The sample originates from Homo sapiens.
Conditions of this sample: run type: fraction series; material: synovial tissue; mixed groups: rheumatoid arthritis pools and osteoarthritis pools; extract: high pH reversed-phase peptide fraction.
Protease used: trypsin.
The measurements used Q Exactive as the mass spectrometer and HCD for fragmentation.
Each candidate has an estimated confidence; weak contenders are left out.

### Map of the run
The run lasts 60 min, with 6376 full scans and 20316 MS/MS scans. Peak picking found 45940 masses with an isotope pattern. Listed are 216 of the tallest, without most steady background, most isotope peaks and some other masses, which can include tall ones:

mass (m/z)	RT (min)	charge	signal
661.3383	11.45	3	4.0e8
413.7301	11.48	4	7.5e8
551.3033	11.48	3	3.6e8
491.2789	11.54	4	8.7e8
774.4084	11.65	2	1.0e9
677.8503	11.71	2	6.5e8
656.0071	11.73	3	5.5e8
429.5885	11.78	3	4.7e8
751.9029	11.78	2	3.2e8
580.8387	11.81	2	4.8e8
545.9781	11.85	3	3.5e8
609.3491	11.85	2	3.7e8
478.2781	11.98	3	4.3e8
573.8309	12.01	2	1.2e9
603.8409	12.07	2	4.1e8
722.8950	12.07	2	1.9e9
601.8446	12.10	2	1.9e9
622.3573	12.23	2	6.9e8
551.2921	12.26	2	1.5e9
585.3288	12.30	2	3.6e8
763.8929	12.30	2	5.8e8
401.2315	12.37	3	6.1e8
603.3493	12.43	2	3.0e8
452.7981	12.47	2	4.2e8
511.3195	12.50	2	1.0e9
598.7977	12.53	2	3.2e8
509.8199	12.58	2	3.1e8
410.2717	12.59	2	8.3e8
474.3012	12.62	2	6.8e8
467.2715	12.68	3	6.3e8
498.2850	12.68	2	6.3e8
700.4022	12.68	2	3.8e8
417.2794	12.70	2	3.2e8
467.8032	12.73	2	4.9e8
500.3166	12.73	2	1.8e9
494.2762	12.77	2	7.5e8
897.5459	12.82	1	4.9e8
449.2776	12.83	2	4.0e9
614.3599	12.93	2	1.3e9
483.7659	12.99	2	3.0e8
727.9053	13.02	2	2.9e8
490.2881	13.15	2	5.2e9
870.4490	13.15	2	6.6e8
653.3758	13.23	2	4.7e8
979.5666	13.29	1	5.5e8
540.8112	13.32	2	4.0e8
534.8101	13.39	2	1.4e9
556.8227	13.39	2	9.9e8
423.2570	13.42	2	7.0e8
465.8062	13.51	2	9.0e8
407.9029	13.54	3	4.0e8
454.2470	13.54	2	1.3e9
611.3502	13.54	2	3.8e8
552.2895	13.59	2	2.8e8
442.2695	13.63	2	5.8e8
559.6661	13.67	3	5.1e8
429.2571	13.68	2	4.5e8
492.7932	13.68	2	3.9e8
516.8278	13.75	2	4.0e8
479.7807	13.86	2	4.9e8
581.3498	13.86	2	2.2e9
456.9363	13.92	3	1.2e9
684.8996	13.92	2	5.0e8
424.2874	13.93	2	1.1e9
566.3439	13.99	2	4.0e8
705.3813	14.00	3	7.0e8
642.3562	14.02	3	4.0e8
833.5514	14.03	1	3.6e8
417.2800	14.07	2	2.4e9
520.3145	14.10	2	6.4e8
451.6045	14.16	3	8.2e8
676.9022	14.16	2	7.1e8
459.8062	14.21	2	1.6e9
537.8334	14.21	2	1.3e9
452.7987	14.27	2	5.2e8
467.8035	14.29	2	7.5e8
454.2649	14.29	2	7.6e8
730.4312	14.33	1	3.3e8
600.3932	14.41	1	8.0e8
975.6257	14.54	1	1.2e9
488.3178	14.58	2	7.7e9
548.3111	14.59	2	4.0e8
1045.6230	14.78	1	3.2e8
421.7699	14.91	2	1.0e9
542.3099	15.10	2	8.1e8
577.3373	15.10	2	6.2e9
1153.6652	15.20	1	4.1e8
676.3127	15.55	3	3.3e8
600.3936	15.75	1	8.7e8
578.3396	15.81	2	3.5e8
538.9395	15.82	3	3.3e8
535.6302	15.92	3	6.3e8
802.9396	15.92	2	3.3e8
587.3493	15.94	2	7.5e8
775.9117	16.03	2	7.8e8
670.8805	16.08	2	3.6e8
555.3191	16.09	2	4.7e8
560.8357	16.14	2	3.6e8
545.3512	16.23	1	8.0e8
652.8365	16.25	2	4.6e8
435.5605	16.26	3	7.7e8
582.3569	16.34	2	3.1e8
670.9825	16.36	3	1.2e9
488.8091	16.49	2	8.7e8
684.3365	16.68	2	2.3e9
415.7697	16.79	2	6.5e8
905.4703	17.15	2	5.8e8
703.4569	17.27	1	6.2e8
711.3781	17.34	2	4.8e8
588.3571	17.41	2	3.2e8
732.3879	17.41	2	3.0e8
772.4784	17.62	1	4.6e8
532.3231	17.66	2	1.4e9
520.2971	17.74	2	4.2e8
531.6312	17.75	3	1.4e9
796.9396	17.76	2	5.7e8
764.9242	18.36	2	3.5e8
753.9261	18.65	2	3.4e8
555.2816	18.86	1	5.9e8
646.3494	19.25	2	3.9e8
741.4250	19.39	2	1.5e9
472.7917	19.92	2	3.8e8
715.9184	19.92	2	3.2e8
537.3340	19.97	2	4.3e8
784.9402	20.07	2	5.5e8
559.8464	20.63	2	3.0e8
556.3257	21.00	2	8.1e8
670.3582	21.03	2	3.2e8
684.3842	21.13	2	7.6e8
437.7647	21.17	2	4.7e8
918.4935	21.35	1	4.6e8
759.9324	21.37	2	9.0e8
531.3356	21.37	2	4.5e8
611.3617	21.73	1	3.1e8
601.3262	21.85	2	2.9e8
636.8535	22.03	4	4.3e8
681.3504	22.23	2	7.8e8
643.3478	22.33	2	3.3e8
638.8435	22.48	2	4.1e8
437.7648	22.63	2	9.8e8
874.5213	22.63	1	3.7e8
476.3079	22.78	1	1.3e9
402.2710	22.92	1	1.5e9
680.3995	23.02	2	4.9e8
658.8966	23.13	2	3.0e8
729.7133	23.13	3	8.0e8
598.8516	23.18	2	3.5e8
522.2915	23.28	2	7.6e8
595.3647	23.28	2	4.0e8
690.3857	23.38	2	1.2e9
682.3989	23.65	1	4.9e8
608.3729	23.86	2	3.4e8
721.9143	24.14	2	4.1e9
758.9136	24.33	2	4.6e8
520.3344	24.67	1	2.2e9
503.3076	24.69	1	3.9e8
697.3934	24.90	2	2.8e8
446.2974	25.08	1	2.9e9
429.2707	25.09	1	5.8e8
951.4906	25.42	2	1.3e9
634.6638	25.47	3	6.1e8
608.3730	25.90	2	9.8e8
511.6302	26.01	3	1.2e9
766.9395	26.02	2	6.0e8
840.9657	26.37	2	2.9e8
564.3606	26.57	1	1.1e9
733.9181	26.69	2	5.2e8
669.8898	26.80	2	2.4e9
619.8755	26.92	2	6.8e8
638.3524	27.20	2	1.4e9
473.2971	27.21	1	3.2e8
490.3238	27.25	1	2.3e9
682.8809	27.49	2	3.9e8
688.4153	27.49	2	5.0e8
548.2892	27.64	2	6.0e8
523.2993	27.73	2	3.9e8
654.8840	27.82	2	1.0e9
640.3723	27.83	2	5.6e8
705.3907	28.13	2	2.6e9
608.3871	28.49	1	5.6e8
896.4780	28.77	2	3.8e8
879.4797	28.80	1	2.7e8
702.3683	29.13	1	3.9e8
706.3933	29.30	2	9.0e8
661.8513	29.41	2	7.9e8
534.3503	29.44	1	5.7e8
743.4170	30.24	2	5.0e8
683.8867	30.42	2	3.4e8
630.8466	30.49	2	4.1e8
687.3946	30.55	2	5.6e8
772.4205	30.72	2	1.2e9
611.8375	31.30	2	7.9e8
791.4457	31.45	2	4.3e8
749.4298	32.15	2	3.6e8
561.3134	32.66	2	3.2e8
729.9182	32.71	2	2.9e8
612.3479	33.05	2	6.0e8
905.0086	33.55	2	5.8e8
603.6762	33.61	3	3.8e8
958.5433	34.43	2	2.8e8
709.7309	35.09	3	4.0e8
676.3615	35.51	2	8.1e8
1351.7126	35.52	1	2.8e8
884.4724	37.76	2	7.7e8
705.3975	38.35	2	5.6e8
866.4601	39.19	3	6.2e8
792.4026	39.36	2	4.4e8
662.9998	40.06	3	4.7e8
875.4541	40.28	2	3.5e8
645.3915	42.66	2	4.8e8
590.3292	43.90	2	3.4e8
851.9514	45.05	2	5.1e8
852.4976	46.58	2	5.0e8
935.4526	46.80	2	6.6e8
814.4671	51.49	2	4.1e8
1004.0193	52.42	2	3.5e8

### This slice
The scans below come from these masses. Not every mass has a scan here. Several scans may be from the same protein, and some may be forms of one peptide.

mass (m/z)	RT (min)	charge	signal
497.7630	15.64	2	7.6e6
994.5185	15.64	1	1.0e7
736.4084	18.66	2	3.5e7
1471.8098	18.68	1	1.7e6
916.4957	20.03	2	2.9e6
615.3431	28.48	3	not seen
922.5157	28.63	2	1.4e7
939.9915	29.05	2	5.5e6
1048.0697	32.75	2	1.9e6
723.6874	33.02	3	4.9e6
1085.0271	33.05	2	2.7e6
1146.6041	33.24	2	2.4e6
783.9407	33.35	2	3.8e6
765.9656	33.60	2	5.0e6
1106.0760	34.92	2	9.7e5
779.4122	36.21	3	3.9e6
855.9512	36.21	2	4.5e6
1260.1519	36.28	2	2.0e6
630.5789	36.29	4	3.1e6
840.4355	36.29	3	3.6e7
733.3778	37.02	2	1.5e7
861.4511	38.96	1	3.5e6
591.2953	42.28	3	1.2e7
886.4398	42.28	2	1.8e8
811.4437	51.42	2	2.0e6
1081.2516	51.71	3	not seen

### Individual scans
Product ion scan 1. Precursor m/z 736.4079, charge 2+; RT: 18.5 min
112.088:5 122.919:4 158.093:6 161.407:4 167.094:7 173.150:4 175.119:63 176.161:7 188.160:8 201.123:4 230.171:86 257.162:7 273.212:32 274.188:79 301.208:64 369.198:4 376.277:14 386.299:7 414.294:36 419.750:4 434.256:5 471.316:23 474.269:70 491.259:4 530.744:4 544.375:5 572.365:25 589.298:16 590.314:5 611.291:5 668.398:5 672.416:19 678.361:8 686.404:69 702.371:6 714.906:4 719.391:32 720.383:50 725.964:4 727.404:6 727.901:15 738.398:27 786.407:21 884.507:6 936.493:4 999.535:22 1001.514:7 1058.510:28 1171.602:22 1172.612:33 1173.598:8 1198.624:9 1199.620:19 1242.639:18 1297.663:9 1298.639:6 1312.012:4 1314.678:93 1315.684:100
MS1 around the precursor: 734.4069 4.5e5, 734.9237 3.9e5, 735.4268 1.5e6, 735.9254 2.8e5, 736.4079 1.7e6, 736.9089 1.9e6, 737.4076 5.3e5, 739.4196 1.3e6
Matches:
  [TMT6plex]-ALGTNPTNAEVR, 99%
Identified fragments: 112.09 = Imm-R-NH3, 158.09 = y1-NH3, 175.12 = y1, 230.17 = cleaved tag, 257.16 = y2-NH3, 273.21 = a1, 274.19 = y2, 301.21 = b1, 386.30 = a2, 414.29 = b2, 471.32 = b3, 474.27 = y4, 572.37 = b4, 668.40 = b5-H2O, 686.40 = b5, 727.40 = prec-H2O++, 727.90 = prec-NH3++, 786.41 = y7, 884.51 = b7, 1001.51 = y9, 1058.51 = y10, 1171.60 = y11, 1198.62 = b10

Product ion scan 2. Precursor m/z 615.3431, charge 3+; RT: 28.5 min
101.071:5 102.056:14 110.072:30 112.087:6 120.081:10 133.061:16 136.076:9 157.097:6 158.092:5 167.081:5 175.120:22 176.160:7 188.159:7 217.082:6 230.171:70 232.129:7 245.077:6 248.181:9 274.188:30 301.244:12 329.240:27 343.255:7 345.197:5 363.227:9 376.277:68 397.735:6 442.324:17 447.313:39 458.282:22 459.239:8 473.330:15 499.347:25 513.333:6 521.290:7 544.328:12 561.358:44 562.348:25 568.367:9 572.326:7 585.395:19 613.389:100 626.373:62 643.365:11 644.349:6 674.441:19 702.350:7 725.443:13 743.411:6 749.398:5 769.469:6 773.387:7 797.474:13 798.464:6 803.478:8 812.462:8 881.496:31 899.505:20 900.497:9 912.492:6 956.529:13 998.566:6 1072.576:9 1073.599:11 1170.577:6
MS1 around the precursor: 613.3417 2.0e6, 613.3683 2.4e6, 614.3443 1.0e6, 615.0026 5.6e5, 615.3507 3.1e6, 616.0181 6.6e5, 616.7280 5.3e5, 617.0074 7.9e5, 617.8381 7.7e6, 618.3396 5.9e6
Matches:
  [TMT6plex]-VLGNPSN[Deamidated]EELNAK[TMT6plex], 95%
Identified fragments: 102.06 = Imm-E, 230.17 = cleaved tag, 301.24 = a1, 329.24 = b1, 376.28 = y1, 442.32 = b2, 447.31 = y2, 499.35 = b3, 544.33 = y3-NH3, 561.36 = y3, 585.40 = a4, 613.39 = b4, 674.44 = y4, 749.40 = y12-H2O++, 797.47 = b6, 803.48 = y5, 1170.58 = b9

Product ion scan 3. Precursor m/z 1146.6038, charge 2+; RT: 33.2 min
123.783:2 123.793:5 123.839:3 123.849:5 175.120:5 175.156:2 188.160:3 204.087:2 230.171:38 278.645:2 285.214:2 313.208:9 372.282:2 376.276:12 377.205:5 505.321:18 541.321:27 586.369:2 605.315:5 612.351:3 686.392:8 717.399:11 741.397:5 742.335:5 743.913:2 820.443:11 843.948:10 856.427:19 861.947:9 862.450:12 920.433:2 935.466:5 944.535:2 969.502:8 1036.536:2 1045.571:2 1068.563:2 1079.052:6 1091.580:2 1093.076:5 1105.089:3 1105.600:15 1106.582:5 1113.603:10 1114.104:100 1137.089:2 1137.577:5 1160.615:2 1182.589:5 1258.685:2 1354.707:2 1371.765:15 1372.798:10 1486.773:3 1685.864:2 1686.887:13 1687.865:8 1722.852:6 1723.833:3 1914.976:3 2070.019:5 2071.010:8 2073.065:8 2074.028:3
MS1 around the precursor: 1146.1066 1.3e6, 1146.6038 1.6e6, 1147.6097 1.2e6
Matches:
  [TMT6plex]-M[Oxidation]LDAEDIVNTARPDEK[TMT6plex] via the M+1 peak, 99%
Identified fragments: 230.17 = cleaved tag, 376.28 = y1, 377.21 = b1, 505.32 = y2, 541.32 = b3-CH4SO, 605.32 = b3, 612.35 = b4-CH4SO, 686.39 = y10++, 717.40 = y4, 741.40 = b5-CH4SO, 743.91 = y11++, 843.95 = y13++, 856.43 = b6-CH4SO, 920.43 = b6, 944.54 = y6, 969.50 = b7-CH4SO, 1045.57 = y7, 1114.10 = prec-CH4SO++, 1137.09 = prec-H2O++, 1137.58 = prec-NH3++, 1258.69 = y9, 1354.71 = b11-CH4SO, 1371.77 = y10, 1686.89 = y13, 1914.98 = y15

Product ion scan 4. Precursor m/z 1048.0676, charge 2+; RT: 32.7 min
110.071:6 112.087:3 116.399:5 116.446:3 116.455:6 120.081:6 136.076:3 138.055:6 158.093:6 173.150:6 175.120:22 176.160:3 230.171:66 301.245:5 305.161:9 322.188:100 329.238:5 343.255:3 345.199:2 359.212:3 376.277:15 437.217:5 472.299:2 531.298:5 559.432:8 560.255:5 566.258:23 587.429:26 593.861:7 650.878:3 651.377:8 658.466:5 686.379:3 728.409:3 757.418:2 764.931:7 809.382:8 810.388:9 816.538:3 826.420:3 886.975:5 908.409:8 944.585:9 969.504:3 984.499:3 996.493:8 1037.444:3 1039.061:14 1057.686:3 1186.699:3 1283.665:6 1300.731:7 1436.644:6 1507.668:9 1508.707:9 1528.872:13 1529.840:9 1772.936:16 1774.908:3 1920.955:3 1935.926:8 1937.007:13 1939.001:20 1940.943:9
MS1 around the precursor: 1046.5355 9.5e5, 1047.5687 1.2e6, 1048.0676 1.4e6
Matches:
  [TMT6plex]-K[TMT6plex]AGTQIENIDEDFR via the M+1 peak, 99%
Identified fragments: 112.09 = Imm-R-NH3, 120.08 = Imm-F, 158.09 = y1-NH3, 175.12 = y1, 230.17 = cleaved tag, 305.16 = y2-NH3, 322.19 = y2, 437.22 = y3, 559.43 = a1, 566.26 = y4, 587.43 = b1, 593.86 = b7++, 650.88 = b8++, 651.38 = b8++ isotope, 658.47 = b2, 764.93 = b10++, 816.54 = b4, 886.98 = b12++, 908.41 = y7, 944.59 = b5, 1037.44 = y8, 1039.06 = prec-NH3++, 1057.69 = b6, 1186.70 = b7, 1436.64 = y12, 1528.87 = b10, 1772.94 = b12

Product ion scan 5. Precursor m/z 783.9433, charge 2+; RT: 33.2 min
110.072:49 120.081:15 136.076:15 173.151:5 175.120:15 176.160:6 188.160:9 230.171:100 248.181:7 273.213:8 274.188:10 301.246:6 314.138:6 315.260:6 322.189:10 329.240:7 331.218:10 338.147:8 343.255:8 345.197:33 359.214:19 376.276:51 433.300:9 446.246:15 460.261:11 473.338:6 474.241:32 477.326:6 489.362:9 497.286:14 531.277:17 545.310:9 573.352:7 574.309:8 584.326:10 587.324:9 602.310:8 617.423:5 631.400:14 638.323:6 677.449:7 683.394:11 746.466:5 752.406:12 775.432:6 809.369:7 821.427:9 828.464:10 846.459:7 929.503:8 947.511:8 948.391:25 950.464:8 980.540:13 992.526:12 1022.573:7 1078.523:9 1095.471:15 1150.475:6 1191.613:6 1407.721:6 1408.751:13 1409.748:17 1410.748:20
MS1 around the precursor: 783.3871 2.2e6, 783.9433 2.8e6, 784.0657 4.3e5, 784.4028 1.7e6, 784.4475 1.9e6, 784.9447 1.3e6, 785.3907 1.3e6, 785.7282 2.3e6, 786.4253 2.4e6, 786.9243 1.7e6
Matches:
  [TMT6plex]-DTVFEEQIK[TMT6plex], 99%
Identified fragments: 120.08 = Imm-F, 230.17 = cleaved tag, 345.20 = b1, 376.28 = y1, 446.25 = b2, 489.36 = y2, 545.31 = b3, 617.42 = y3, 746.47 = y4, 775.43 = prec-NH3++, 821.43 = b5, 950.46 = b6, 1022.57 = y6, 1078.52 = b7, 1191.61 = b8

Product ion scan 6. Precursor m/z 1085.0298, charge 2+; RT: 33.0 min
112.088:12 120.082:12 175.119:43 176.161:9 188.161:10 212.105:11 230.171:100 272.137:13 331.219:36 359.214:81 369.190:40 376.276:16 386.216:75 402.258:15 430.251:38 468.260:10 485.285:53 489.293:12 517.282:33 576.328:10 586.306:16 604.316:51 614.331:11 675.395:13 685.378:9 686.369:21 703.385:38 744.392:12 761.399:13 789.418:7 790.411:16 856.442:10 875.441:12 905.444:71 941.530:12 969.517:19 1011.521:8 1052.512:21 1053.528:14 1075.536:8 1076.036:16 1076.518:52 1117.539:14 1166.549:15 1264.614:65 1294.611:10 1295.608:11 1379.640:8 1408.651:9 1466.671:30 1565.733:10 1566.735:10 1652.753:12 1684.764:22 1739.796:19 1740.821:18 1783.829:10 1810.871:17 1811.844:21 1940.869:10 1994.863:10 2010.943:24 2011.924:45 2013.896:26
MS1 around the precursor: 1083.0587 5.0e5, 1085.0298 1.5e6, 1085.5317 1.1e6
Matches:
  [TMT6plex]-EASSVSDFNQNFEVPNR, 99%
Identified fragments: 112.09 = Imm-R-NH3, 120.08 = Imm-F, 175.12 = y1, 212.11 = int. PN, 230.17 = cleaved tag, 272.14 = y2-NH3, 331.22 = a1, 359.21 = b1, 369.19 = y3-NH3, 386.22 = y3, 402.26 = a2, 430.25 = b2, 468.26 = y4-NH3, 485.29 = y4, 489.29 = a3, 517.28 = b3, 586.31 = b4-H2O, 604.32 = b4, 614.33 = y5, 685.38 = b5-H2O, 703.39 = b5, 761.40 = y6, 790.41 = b6, 875.44 = y7, 905.44 = b7, 1052.51 = b8, 1076.04 = prec-H2O++, 1076.52 = prec-NH3++, 1117.54 = y9, 1166.55 = b9, 1264.61 = y10, 1294.61 = b10, 1295.61 = b10 isotope, 1379.64 = y11, 1408.65 = b11, 1466.67 = y12, 1565.73 = y13, 1566.74 = y13 isotope, 1652.75 = y14, 1684.76 = b13, 1739.80 = y15, 1783.83 = b14

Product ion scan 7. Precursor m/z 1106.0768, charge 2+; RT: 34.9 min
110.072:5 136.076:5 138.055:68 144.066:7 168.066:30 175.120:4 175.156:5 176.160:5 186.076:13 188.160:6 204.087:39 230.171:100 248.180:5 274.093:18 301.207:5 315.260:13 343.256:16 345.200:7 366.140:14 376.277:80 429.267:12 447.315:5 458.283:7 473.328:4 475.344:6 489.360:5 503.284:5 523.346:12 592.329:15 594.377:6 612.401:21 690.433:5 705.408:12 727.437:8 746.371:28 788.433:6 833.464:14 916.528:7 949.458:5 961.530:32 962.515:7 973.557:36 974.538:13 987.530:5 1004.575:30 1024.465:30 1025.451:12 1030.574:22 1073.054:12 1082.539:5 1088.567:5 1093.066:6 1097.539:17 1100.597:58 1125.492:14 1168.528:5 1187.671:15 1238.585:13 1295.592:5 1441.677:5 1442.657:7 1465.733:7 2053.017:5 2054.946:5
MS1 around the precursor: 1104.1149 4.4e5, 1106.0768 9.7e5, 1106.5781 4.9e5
Matches:
  [TMT6plex]-LC[Carbamidomethyl]QDYDTIGPEGGSLK[TMT6plex], 99%
Identified fragments: 136.08 = Imm-Y, 230.17 = cleaved tag, 315.26 = a1, 343.26 = b1, 376.28 = y1, 489.36 = y2, 503.28 = b2, 690.43 = y5, 746.37 = b4, 916.53 = y7, 973.56 = y8, 1024.47 = b6, 1097.54 = prec-NH3++, 1125.49 = b7, 1187.67 = y10, 1238.59 = b8, 1295.59 = b9

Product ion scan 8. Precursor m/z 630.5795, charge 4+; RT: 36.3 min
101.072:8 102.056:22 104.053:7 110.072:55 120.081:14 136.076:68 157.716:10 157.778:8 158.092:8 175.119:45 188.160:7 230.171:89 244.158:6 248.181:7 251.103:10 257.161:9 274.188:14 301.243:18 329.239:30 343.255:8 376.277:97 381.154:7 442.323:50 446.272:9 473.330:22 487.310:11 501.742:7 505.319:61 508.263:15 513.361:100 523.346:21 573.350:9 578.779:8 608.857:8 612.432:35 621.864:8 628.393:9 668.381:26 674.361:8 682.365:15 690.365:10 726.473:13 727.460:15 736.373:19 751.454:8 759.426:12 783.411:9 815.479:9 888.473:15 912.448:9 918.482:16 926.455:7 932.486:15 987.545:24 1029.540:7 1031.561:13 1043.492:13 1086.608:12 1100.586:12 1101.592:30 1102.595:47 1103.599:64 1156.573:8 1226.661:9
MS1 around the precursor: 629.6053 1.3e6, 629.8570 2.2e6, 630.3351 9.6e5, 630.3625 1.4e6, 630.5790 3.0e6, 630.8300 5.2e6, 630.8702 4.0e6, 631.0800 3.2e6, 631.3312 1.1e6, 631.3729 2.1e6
Matches:
  [TMT6plex]-VLAVNQENEHLMEDYEK[TMT6plex], 99%
Identified fragments: 101.07 = Imm-Q, 102.06 = Imm-E, 104.05 = Imm-M, 110.07 = Imm-H, 136.08 = Imm-Y, 230.17 = cleaved tag, 244.16 = y2-H2O++, 301.24 = a1, 329.24 = b1, 376.28 = y1, 381.15 = int. NEH, 442.32 = b2, 487.31 = y2-H2O, 505.32 = y2, 513.36 = b3, 612.43 = b4, 668.38 = y3, 682.37 = b10++, 726.47 = b5, 783.41 = y4, 912.45 = y5, 926.46 = b14++, 1043.49 = y6, 1156.57 = y7, 1226.66 = b9

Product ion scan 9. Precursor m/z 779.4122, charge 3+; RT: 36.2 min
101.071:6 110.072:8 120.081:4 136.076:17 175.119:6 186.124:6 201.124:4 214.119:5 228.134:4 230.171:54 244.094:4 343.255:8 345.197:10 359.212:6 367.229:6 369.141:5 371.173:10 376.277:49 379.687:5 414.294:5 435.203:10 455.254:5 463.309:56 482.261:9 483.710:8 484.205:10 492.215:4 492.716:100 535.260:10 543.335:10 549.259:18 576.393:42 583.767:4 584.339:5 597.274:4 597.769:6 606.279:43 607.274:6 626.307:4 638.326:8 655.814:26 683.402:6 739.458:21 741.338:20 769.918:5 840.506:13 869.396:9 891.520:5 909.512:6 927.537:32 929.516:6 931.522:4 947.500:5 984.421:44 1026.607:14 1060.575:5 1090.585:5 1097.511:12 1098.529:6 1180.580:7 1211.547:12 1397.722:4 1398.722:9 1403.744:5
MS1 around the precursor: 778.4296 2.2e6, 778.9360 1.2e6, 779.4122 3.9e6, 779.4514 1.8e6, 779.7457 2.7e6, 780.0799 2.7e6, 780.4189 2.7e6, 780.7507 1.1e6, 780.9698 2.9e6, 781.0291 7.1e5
Matches:
  [TMT6plex]-HDSGDQDINVVSTYISK[TMT6plex], 99%
Identified fragments: 101.07 = Imm-Q, 110.07 = Imm-H, 136.08 = Imm-Y, 186.12 = int. NV-CO, 201.12 = int. IS, 214.12 = int. NV, 228.13 = int. IN, 230.17 = cleaved tag, 244.09 = int. DQ, 367.23 = b1, 371.17 = b5++, 376.28 = y1, 435.20 = b6++, 463.31 = y2, 482.26 = b2, 483.71 = b7-H2O++, 484.21 = b7-NH3++, 492.72 = b7++, 549.26 = b8++, 576.39 = y3, 597.27 = b9-H2O++, 597.77 = b9-NH3++, 606.28 = b9++, 626.31 = b4, 655.81 = b10++, 739.46 = y4, 741.34 = b5, 840.51 = y5, 869.40 = b6, 927.54 = y6, 984.42 = b7, 1026.61 = y7, 1097.51 = b8, 1211.55 = b9

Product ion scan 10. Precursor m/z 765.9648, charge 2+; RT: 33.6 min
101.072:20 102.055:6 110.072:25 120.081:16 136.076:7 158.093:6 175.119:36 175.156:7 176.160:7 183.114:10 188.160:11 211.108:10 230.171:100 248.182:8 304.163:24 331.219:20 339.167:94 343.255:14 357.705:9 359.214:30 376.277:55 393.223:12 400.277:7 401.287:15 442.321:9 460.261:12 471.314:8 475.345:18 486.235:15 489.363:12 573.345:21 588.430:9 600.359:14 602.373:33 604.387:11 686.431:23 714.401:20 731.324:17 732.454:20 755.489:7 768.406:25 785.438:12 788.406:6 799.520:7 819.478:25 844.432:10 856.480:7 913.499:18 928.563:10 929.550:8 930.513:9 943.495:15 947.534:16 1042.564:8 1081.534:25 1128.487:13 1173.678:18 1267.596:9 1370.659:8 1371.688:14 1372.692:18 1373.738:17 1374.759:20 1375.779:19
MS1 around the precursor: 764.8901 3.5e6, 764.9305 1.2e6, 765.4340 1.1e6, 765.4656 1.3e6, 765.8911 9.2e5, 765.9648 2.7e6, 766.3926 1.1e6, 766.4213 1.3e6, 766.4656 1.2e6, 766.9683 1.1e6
Matches:
  [TMT6plex]-EQEDIVVLK[TMT6plex], 85%
Identified fragments: 101.07 = Imm-Q, 102.06 = Imm-E, 230.17 = cleaved tag, 331.22 = a1, 359.21 = b1, 376.28 = y1, 489.36 = y2, 588.43 = y3, 844.43 = b5, 943.50 = b6, 1042.56 = b7
Likely also present: [TMT6plex]-ETLIIEPEK[TMT6plex] (2+), giving 460.26 = b2, 573.35 = b3, 602.37 = y3, 686.43 = b4, 799.52 = b5, 928.56 = b6

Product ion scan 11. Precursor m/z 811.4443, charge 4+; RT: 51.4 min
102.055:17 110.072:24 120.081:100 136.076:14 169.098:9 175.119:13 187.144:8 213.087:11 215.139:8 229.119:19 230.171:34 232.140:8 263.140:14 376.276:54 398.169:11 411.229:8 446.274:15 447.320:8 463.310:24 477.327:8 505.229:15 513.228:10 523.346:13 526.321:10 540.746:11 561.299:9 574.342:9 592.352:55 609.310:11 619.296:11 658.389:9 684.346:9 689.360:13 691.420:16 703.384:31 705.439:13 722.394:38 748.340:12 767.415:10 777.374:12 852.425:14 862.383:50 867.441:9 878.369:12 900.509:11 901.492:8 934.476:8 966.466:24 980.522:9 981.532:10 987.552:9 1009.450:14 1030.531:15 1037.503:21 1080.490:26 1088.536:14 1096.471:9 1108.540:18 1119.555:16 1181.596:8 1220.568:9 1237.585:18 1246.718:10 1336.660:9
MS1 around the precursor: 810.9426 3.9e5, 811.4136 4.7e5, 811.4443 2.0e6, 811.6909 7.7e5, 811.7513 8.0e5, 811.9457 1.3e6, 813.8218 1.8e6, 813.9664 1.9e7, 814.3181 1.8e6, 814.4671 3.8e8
Matches:
  [TMT6plex]-AATTEPTEVEEVVPALEPTETLLSEK[TMT6plex] via the M+1 peak, 90%
Identified fragments: 102.06 = Imm-E, 230.17 = cleaved tag, 376.28 = y1, 574.34 = b4, 592.35 = y3, 703.38 = b5, 705.44 = y4, 901.49 = b7, 1030.53 = b8, 1246.72 = y9

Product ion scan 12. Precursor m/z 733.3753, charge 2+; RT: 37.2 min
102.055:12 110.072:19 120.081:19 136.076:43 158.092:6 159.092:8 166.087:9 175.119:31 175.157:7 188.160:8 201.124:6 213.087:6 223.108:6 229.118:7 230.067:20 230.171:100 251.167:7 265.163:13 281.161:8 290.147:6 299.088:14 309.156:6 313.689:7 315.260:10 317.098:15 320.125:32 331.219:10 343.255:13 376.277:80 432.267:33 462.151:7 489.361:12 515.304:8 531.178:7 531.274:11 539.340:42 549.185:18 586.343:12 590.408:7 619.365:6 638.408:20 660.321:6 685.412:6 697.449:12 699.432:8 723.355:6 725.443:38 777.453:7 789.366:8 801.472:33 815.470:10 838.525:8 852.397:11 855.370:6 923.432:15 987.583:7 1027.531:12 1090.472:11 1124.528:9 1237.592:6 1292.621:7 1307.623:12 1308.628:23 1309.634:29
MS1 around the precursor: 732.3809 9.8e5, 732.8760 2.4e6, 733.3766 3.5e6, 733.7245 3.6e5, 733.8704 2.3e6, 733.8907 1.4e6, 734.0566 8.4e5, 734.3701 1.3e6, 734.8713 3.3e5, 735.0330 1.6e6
Matches:
  [TMT6plex]-WDEEWDK[TMT6plex], 90%
Identified fragments: 102.06 = Imm-E, 159.09 = Imm-W, 230.17 = cleaved tag, 376.28 = y1, 531.27 = b2, 660.32 = b3, 789.37 = b4, 1090.47 = b6

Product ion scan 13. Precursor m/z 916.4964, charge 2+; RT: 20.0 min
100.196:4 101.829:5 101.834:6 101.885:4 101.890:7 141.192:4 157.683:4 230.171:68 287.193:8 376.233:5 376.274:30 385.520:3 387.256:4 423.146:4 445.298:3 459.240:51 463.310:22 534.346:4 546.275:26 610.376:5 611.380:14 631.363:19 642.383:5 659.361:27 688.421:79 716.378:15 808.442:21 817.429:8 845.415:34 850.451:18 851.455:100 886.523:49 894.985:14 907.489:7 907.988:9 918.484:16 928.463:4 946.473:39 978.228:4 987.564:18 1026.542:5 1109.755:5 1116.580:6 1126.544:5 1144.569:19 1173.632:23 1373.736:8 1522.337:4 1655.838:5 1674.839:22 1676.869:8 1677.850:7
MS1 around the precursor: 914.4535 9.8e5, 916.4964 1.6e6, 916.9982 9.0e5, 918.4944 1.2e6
Matches:
  [TMT6plex]-GGDSIGETPTPGASK[TMT6plex], 99%
Identified fragments: 230.17 = cleaved tag, 287.19 = b1, 376.27 = y1, 445.30 = y2-H2O, 459.24 = b3, 463.31 = y2, 534.35 = y3, 546.28 = b4, 631.36 = a5, 659.36 = b5, 688.42 = y5, 716.38 = b6, 817.43 = a7, 845.42 = b7, 886.52 = y7, 907.49 = prec-H2O++, 907.99 = prec-NH3++, 928.46 = b8-H2O, 946.47 = b8, 987.56 = y8, 1116.58 = a10, 1126.54 = b10-H2O, 1144.57 = b10, 1173.63 = y10, 1373.74 = y12

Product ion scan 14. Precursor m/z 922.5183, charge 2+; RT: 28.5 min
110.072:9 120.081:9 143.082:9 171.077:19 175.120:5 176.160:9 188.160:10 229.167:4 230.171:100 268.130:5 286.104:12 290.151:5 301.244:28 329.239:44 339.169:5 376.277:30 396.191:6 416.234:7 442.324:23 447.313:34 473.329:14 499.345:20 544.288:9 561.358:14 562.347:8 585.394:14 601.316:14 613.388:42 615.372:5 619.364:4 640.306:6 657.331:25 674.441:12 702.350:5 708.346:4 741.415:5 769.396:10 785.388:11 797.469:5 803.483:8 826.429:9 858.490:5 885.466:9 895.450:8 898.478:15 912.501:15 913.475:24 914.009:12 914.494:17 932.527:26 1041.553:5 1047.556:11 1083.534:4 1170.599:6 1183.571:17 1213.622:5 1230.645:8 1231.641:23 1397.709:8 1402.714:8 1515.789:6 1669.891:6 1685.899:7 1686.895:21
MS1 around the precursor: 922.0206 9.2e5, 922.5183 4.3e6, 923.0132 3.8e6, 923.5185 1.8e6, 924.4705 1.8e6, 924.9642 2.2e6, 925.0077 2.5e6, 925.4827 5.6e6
The same neutral mass as scan 2, at another charge and at about the same time. Shared peaks include scan 2's b3, b4, b6, y1, y2, y3, y4 and y5.
Matches:
  [TMT6plex]-VLGNPSN[Deamidated]EELNAK[TMT6plex], 99%
Identified fragments: 230.17 = cleaved tag, 301.24 = a1, 329.24 = b1, 376.28 = y1, 442.32 = b2, 447.31 = y2, 499.35 = b3, 561.36 = y3, 585.39 = a4, 613.39 = b4, 674.44 = y4, 797.47 = b6, 803.48 = y5, 912.50 = b7, 914.01 = prec-NH3++, 932.53 = y6, 1041.55 = b8, 1047.56 = y7, 1213.62 = y9-H2O, 1231.64 = y9, 1397.71 = b11, 1402.71 = y11, 1515.79 = y12

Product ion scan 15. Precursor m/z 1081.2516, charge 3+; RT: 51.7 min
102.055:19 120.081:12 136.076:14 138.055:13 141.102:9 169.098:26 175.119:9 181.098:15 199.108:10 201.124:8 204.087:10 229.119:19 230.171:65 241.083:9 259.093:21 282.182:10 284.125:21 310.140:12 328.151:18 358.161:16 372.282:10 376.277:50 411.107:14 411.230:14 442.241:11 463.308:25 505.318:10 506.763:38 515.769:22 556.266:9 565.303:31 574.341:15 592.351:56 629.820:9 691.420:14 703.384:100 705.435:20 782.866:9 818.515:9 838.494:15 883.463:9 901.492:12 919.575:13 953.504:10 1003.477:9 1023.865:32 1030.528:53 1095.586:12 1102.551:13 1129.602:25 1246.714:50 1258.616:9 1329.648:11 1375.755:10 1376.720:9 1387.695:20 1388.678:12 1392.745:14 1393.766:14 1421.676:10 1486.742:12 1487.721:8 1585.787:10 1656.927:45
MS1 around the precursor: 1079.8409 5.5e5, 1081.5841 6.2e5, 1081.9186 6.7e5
Matches:
  [TMT6plex]-AATTEPTEVEEVVPALEPTETLLSEK[TMT6plex], 99%
Identified fragments: 102.06 = Imm-E, 141.10 = int. PA-CO, 169.10 = int. PA, 181.10 = int. PT-H2O, 199.11 = int. PT, 201.12 = int. LS, 229.12 = int. EV, 230.17 = cleaved tag, 241.08 = int. EE-H2O, 259.09 = int. EE, 282.18 = int. PAL, 310.14 = int. TEP-H2O, 328.15 = int. TEP, 358.16 = int. EVE, 376.28 = y1, 505.32 = y2, 556.27 = int. PTEVE, 574.34 = b4, 592.35 = y3, 703.38 = b5, 705.44 = y4, 818.52 = y5, 883.46 = b7-H2O, 901.49 = b7, 919.58 = y6, 1030.53 = b8, 1129.60 = b9, 1246.71 = y9, 1375.76 = y10, 1376.72 = y23-NH3++, 1387.70 = b11, 1486.74 = b12, 1656.93 = y13

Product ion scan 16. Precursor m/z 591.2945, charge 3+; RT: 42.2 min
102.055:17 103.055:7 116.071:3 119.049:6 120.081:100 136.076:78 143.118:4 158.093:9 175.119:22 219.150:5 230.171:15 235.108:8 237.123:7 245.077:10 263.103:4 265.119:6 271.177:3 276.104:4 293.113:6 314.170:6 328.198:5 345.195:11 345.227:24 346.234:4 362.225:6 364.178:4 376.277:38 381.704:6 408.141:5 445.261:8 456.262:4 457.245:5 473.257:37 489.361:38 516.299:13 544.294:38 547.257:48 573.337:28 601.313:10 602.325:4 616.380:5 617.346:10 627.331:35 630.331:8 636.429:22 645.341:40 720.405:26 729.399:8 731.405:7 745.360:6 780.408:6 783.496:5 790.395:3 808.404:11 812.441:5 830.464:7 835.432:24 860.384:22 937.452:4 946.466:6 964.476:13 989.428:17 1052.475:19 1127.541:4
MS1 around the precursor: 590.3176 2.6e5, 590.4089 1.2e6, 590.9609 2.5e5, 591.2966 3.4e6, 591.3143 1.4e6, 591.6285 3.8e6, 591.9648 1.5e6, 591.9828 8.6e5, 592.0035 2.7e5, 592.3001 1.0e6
Matches:
  [TMT6plex]-DQATYEDFVEGLR, 99%
Identified fragments: 102.06 = Imm-E, 120.08 = Imm-F, 136.08 = Imm-Y, 158.09 = y1-NH3, 175.12 = y1, 230.17 = cleaved tag, 235.11 = int. DF-CO, 237.12 = int. TY-CO, 245.08 = int. ED, 263.10 = int. DF, 265.12 = int. TY, 271.18 = y2-NH3, 293.11 = int. YE, 328.20 = y3-NH3, 345.20 = b1, 345.23 = y3, 408.14 = int. YED, 445.26 = a2, 456.26 = y4-H2O, 457.25 = y4-NH3, 473.26 = b2, 516.30 = a3, 544.29 = b3, 573.34 = y5, 617.35 = a4, 627.33 = b4-H2O, 645.34 = b4, 720.41 = y6, 780.41 = a5, 790.40 = b5-H2O, 808.40 = b5, 835.43 = y7, 937.45 = b6, 946.47 = y8-H2O, 964.48 = y8, 1052.48 = b7, 1127.54 = y9

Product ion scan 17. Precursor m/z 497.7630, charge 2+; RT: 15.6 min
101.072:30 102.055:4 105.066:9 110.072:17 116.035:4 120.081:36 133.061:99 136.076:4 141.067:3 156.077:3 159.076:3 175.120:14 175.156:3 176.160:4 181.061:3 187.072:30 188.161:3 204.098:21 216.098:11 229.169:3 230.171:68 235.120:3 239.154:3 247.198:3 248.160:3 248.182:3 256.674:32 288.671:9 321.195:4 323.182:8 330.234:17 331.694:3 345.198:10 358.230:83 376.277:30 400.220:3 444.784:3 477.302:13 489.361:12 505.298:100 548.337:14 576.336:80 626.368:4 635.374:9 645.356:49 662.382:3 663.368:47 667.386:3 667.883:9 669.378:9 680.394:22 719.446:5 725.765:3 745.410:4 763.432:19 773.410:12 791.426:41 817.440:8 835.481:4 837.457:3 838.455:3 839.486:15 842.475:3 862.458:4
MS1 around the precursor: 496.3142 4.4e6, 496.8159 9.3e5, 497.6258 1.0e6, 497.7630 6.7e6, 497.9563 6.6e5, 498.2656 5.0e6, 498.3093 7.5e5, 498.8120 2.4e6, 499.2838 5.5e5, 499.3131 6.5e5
Matches:
  [TMT6plex]-QFASQAN, 98%
Identified fragments: 101.07 = Imm-Q, 116.04 = y1-NH3, 120.08 = Imm-F, 133.06 = y1, 141.07 = int. AS-H2O, 159.08 = int. AS, 187.07 = y2-NH3, 204.10 = y2, 216.10 = int. SQ, 230.17 = cleaved tag, 330.23 = a1, 358.23 = b1, 477.30 = a2, 505.30 = b2, 548.34 = a3, 576.34 = b3, 635.37 = a4, 645.36 = b4-H2O, 663.37 = b4, 763.43 = a5, 773.41 = b5-H2O, 791.43 = b5, 862.46 = b6

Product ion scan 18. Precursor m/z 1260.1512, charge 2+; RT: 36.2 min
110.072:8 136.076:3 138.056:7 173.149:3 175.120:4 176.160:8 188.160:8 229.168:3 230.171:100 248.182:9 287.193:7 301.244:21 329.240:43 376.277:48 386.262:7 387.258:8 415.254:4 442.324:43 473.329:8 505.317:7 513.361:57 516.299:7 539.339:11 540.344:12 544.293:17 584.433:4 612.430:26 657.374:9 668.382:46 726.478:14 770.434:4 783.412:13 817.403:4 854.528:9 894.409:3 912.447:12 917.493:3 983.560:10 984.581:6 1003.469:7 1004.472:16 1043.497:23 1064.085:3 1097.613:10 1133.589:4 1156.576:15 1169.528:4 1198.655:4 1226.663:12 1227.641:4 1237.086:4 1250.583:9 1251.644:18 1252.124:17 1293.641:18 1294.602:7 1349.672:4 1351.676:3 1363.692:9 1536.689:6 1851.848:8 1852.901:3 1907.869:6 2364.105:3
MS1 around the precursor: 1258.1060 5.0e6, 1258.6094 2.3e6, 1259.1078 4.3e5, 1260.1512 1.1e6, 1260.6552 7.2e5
Same neutral mass as scan 8, at another charge and at about the same time. Shared peaks include that scan's b9, y1, y2, y3, y4, y5, y6 and y7.
Matches:
  [TMT6plex]-VLAVNQENEHLMEDYEK[TMT6plex], 99%
Identified fragments: 110.07 = Imm-H, 136.08 = Imm-Y, 230.17 = cleaved tag, 301.24 = a1, 329.24 = b1, 376.28 = y1, 442.32 = b2, 505.32 = y2, 513.36 = b3, 584.43 = a4, 612.43 = b4, 668.38 = y3, 726.48 = b5, 783.41 = y4, 854.53 = b6, 912.45 = y5, 1043.50 = y6, 1097.61 = b8, 1156.58 = y7, 1226.66 = b9, 1251.64 = prec-NH3++, 1293.64 = y8, 1907.87 = y13

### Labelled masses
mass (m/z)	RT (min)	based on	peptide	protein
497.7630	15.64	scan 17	[TMT6plex]-QFASQAN	ACTN4
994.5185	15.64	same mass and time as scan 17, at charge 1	[TMT6plex]-QFASQAN	ACTN4
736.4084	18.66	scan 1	[TMT6plex]-ALGTNPTNAEVR	MYL1
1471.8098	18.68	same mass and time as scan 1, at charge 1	[TMT6plex]-ALGTNPTNAEVR	MYL1
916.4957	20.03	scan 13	[TMT6plex]-GGDSIGETPTPGASK[TMT6plex]	SF3B1
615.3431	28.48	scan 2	[TMT6plex]-VLGNPSN[Deamidated]EELNAK[TMT6plex]	MYL1
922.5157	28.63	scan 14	[TMT6plex]-VLGNPSN[Deamidated]EELNAK[TMT6plex]	MYL1
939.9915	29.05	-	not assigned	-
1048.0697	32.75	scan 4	[TMT6plex]-K[TMT6plex]AGTQIENIDEDFR via the M+1 peak	ACTN4
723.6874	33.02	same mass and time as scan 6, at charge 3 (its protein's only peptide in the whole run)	[TMT6plex]-EASSVSDFNQNFEVPNR	MNDA (rests on one peptide)
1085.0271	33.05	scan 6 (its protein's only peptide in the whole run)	[TMT6plex]-EASSVSDFNQNFEVPNR	MNDA (rests on one peptide)
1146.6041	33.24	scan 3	[TMT6plex]-M[Oxidation]LDAEDIVNTARPDEK[TMT6plex] via the M+1 peak	ACTN4
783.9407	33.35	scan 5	[TMT6plex]-DTVFEEQIK[TMT6plex]	MYO5A
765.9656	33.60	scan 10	[TMT6plex]-EQEDIVVLK[TMT6plex]	ITSN1
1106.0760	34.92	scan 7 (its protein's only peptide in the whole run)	[TMT6plex]-LC[Carbamidomethyl]QDYDTIGPEGGSLK[TMT6plex]	ANK1 (rests on one peptide)
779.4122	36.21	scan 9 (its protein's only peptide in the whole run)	[TMT6plex]-HDSGDQDINVVSTYISK[TMT6plex]	NT5E (rests on one peptide)
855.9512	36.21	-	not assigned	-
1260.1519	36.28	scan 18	[TMT6plex]-VLAVNQENEHLMEDYEK[TMT6plex]	ACTN4
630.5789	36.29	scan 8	[TMT6plex]-VLAVNQENEHLMEDYEK[TMT6plex]	ACTN4
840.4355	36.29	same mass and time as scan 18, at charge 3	[TMT6plex]-VLAVNQENEHLMEDYEK[TMT6plex]	ACTN4
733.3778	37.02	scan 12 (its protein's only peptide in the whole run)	[TMT6plex]-WDEEWDK[TMT6plex]	CLINT1 (rests on one peptide)
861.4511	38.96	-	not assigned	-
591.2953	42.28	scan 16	[TMT6plex]-DQATYEDFVEGLR	MYL1
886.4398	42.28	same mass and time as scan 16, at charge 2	[TMT6plex]-DQATYEDFVEGLR	MYL1
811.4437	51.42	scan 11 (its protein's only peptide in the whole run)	[TMT6plex]-AATTEPTEVEEVVPALEPTETLLSEK[TMT6plex] via the M+1 peak	BCL2L13 (rests on one peptide)
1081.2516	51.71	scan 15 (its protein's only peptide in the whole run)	[TMT6plex]-AATTEPTEVEEVVPALEPTETLLSEK[TMT6plex]	BCL2L13 (rests on one peptide)

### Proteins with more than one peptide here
- Scans 1, 2, 14 and 16: 3 peptides of Myosin light chain 1/3, skeletal muscle isoform (MYL1, P05976). These scans cover residues 81-92, 94-106 and 125-137 of its 194 residues.
- Scans 3, 4, 8, 17 and 18: 4 peptides of Alpha-actinin-4 (ACTN4, O43707). These scans cover residues 66-79, 240-255, 284-300 and 653-659 of its 911 residues.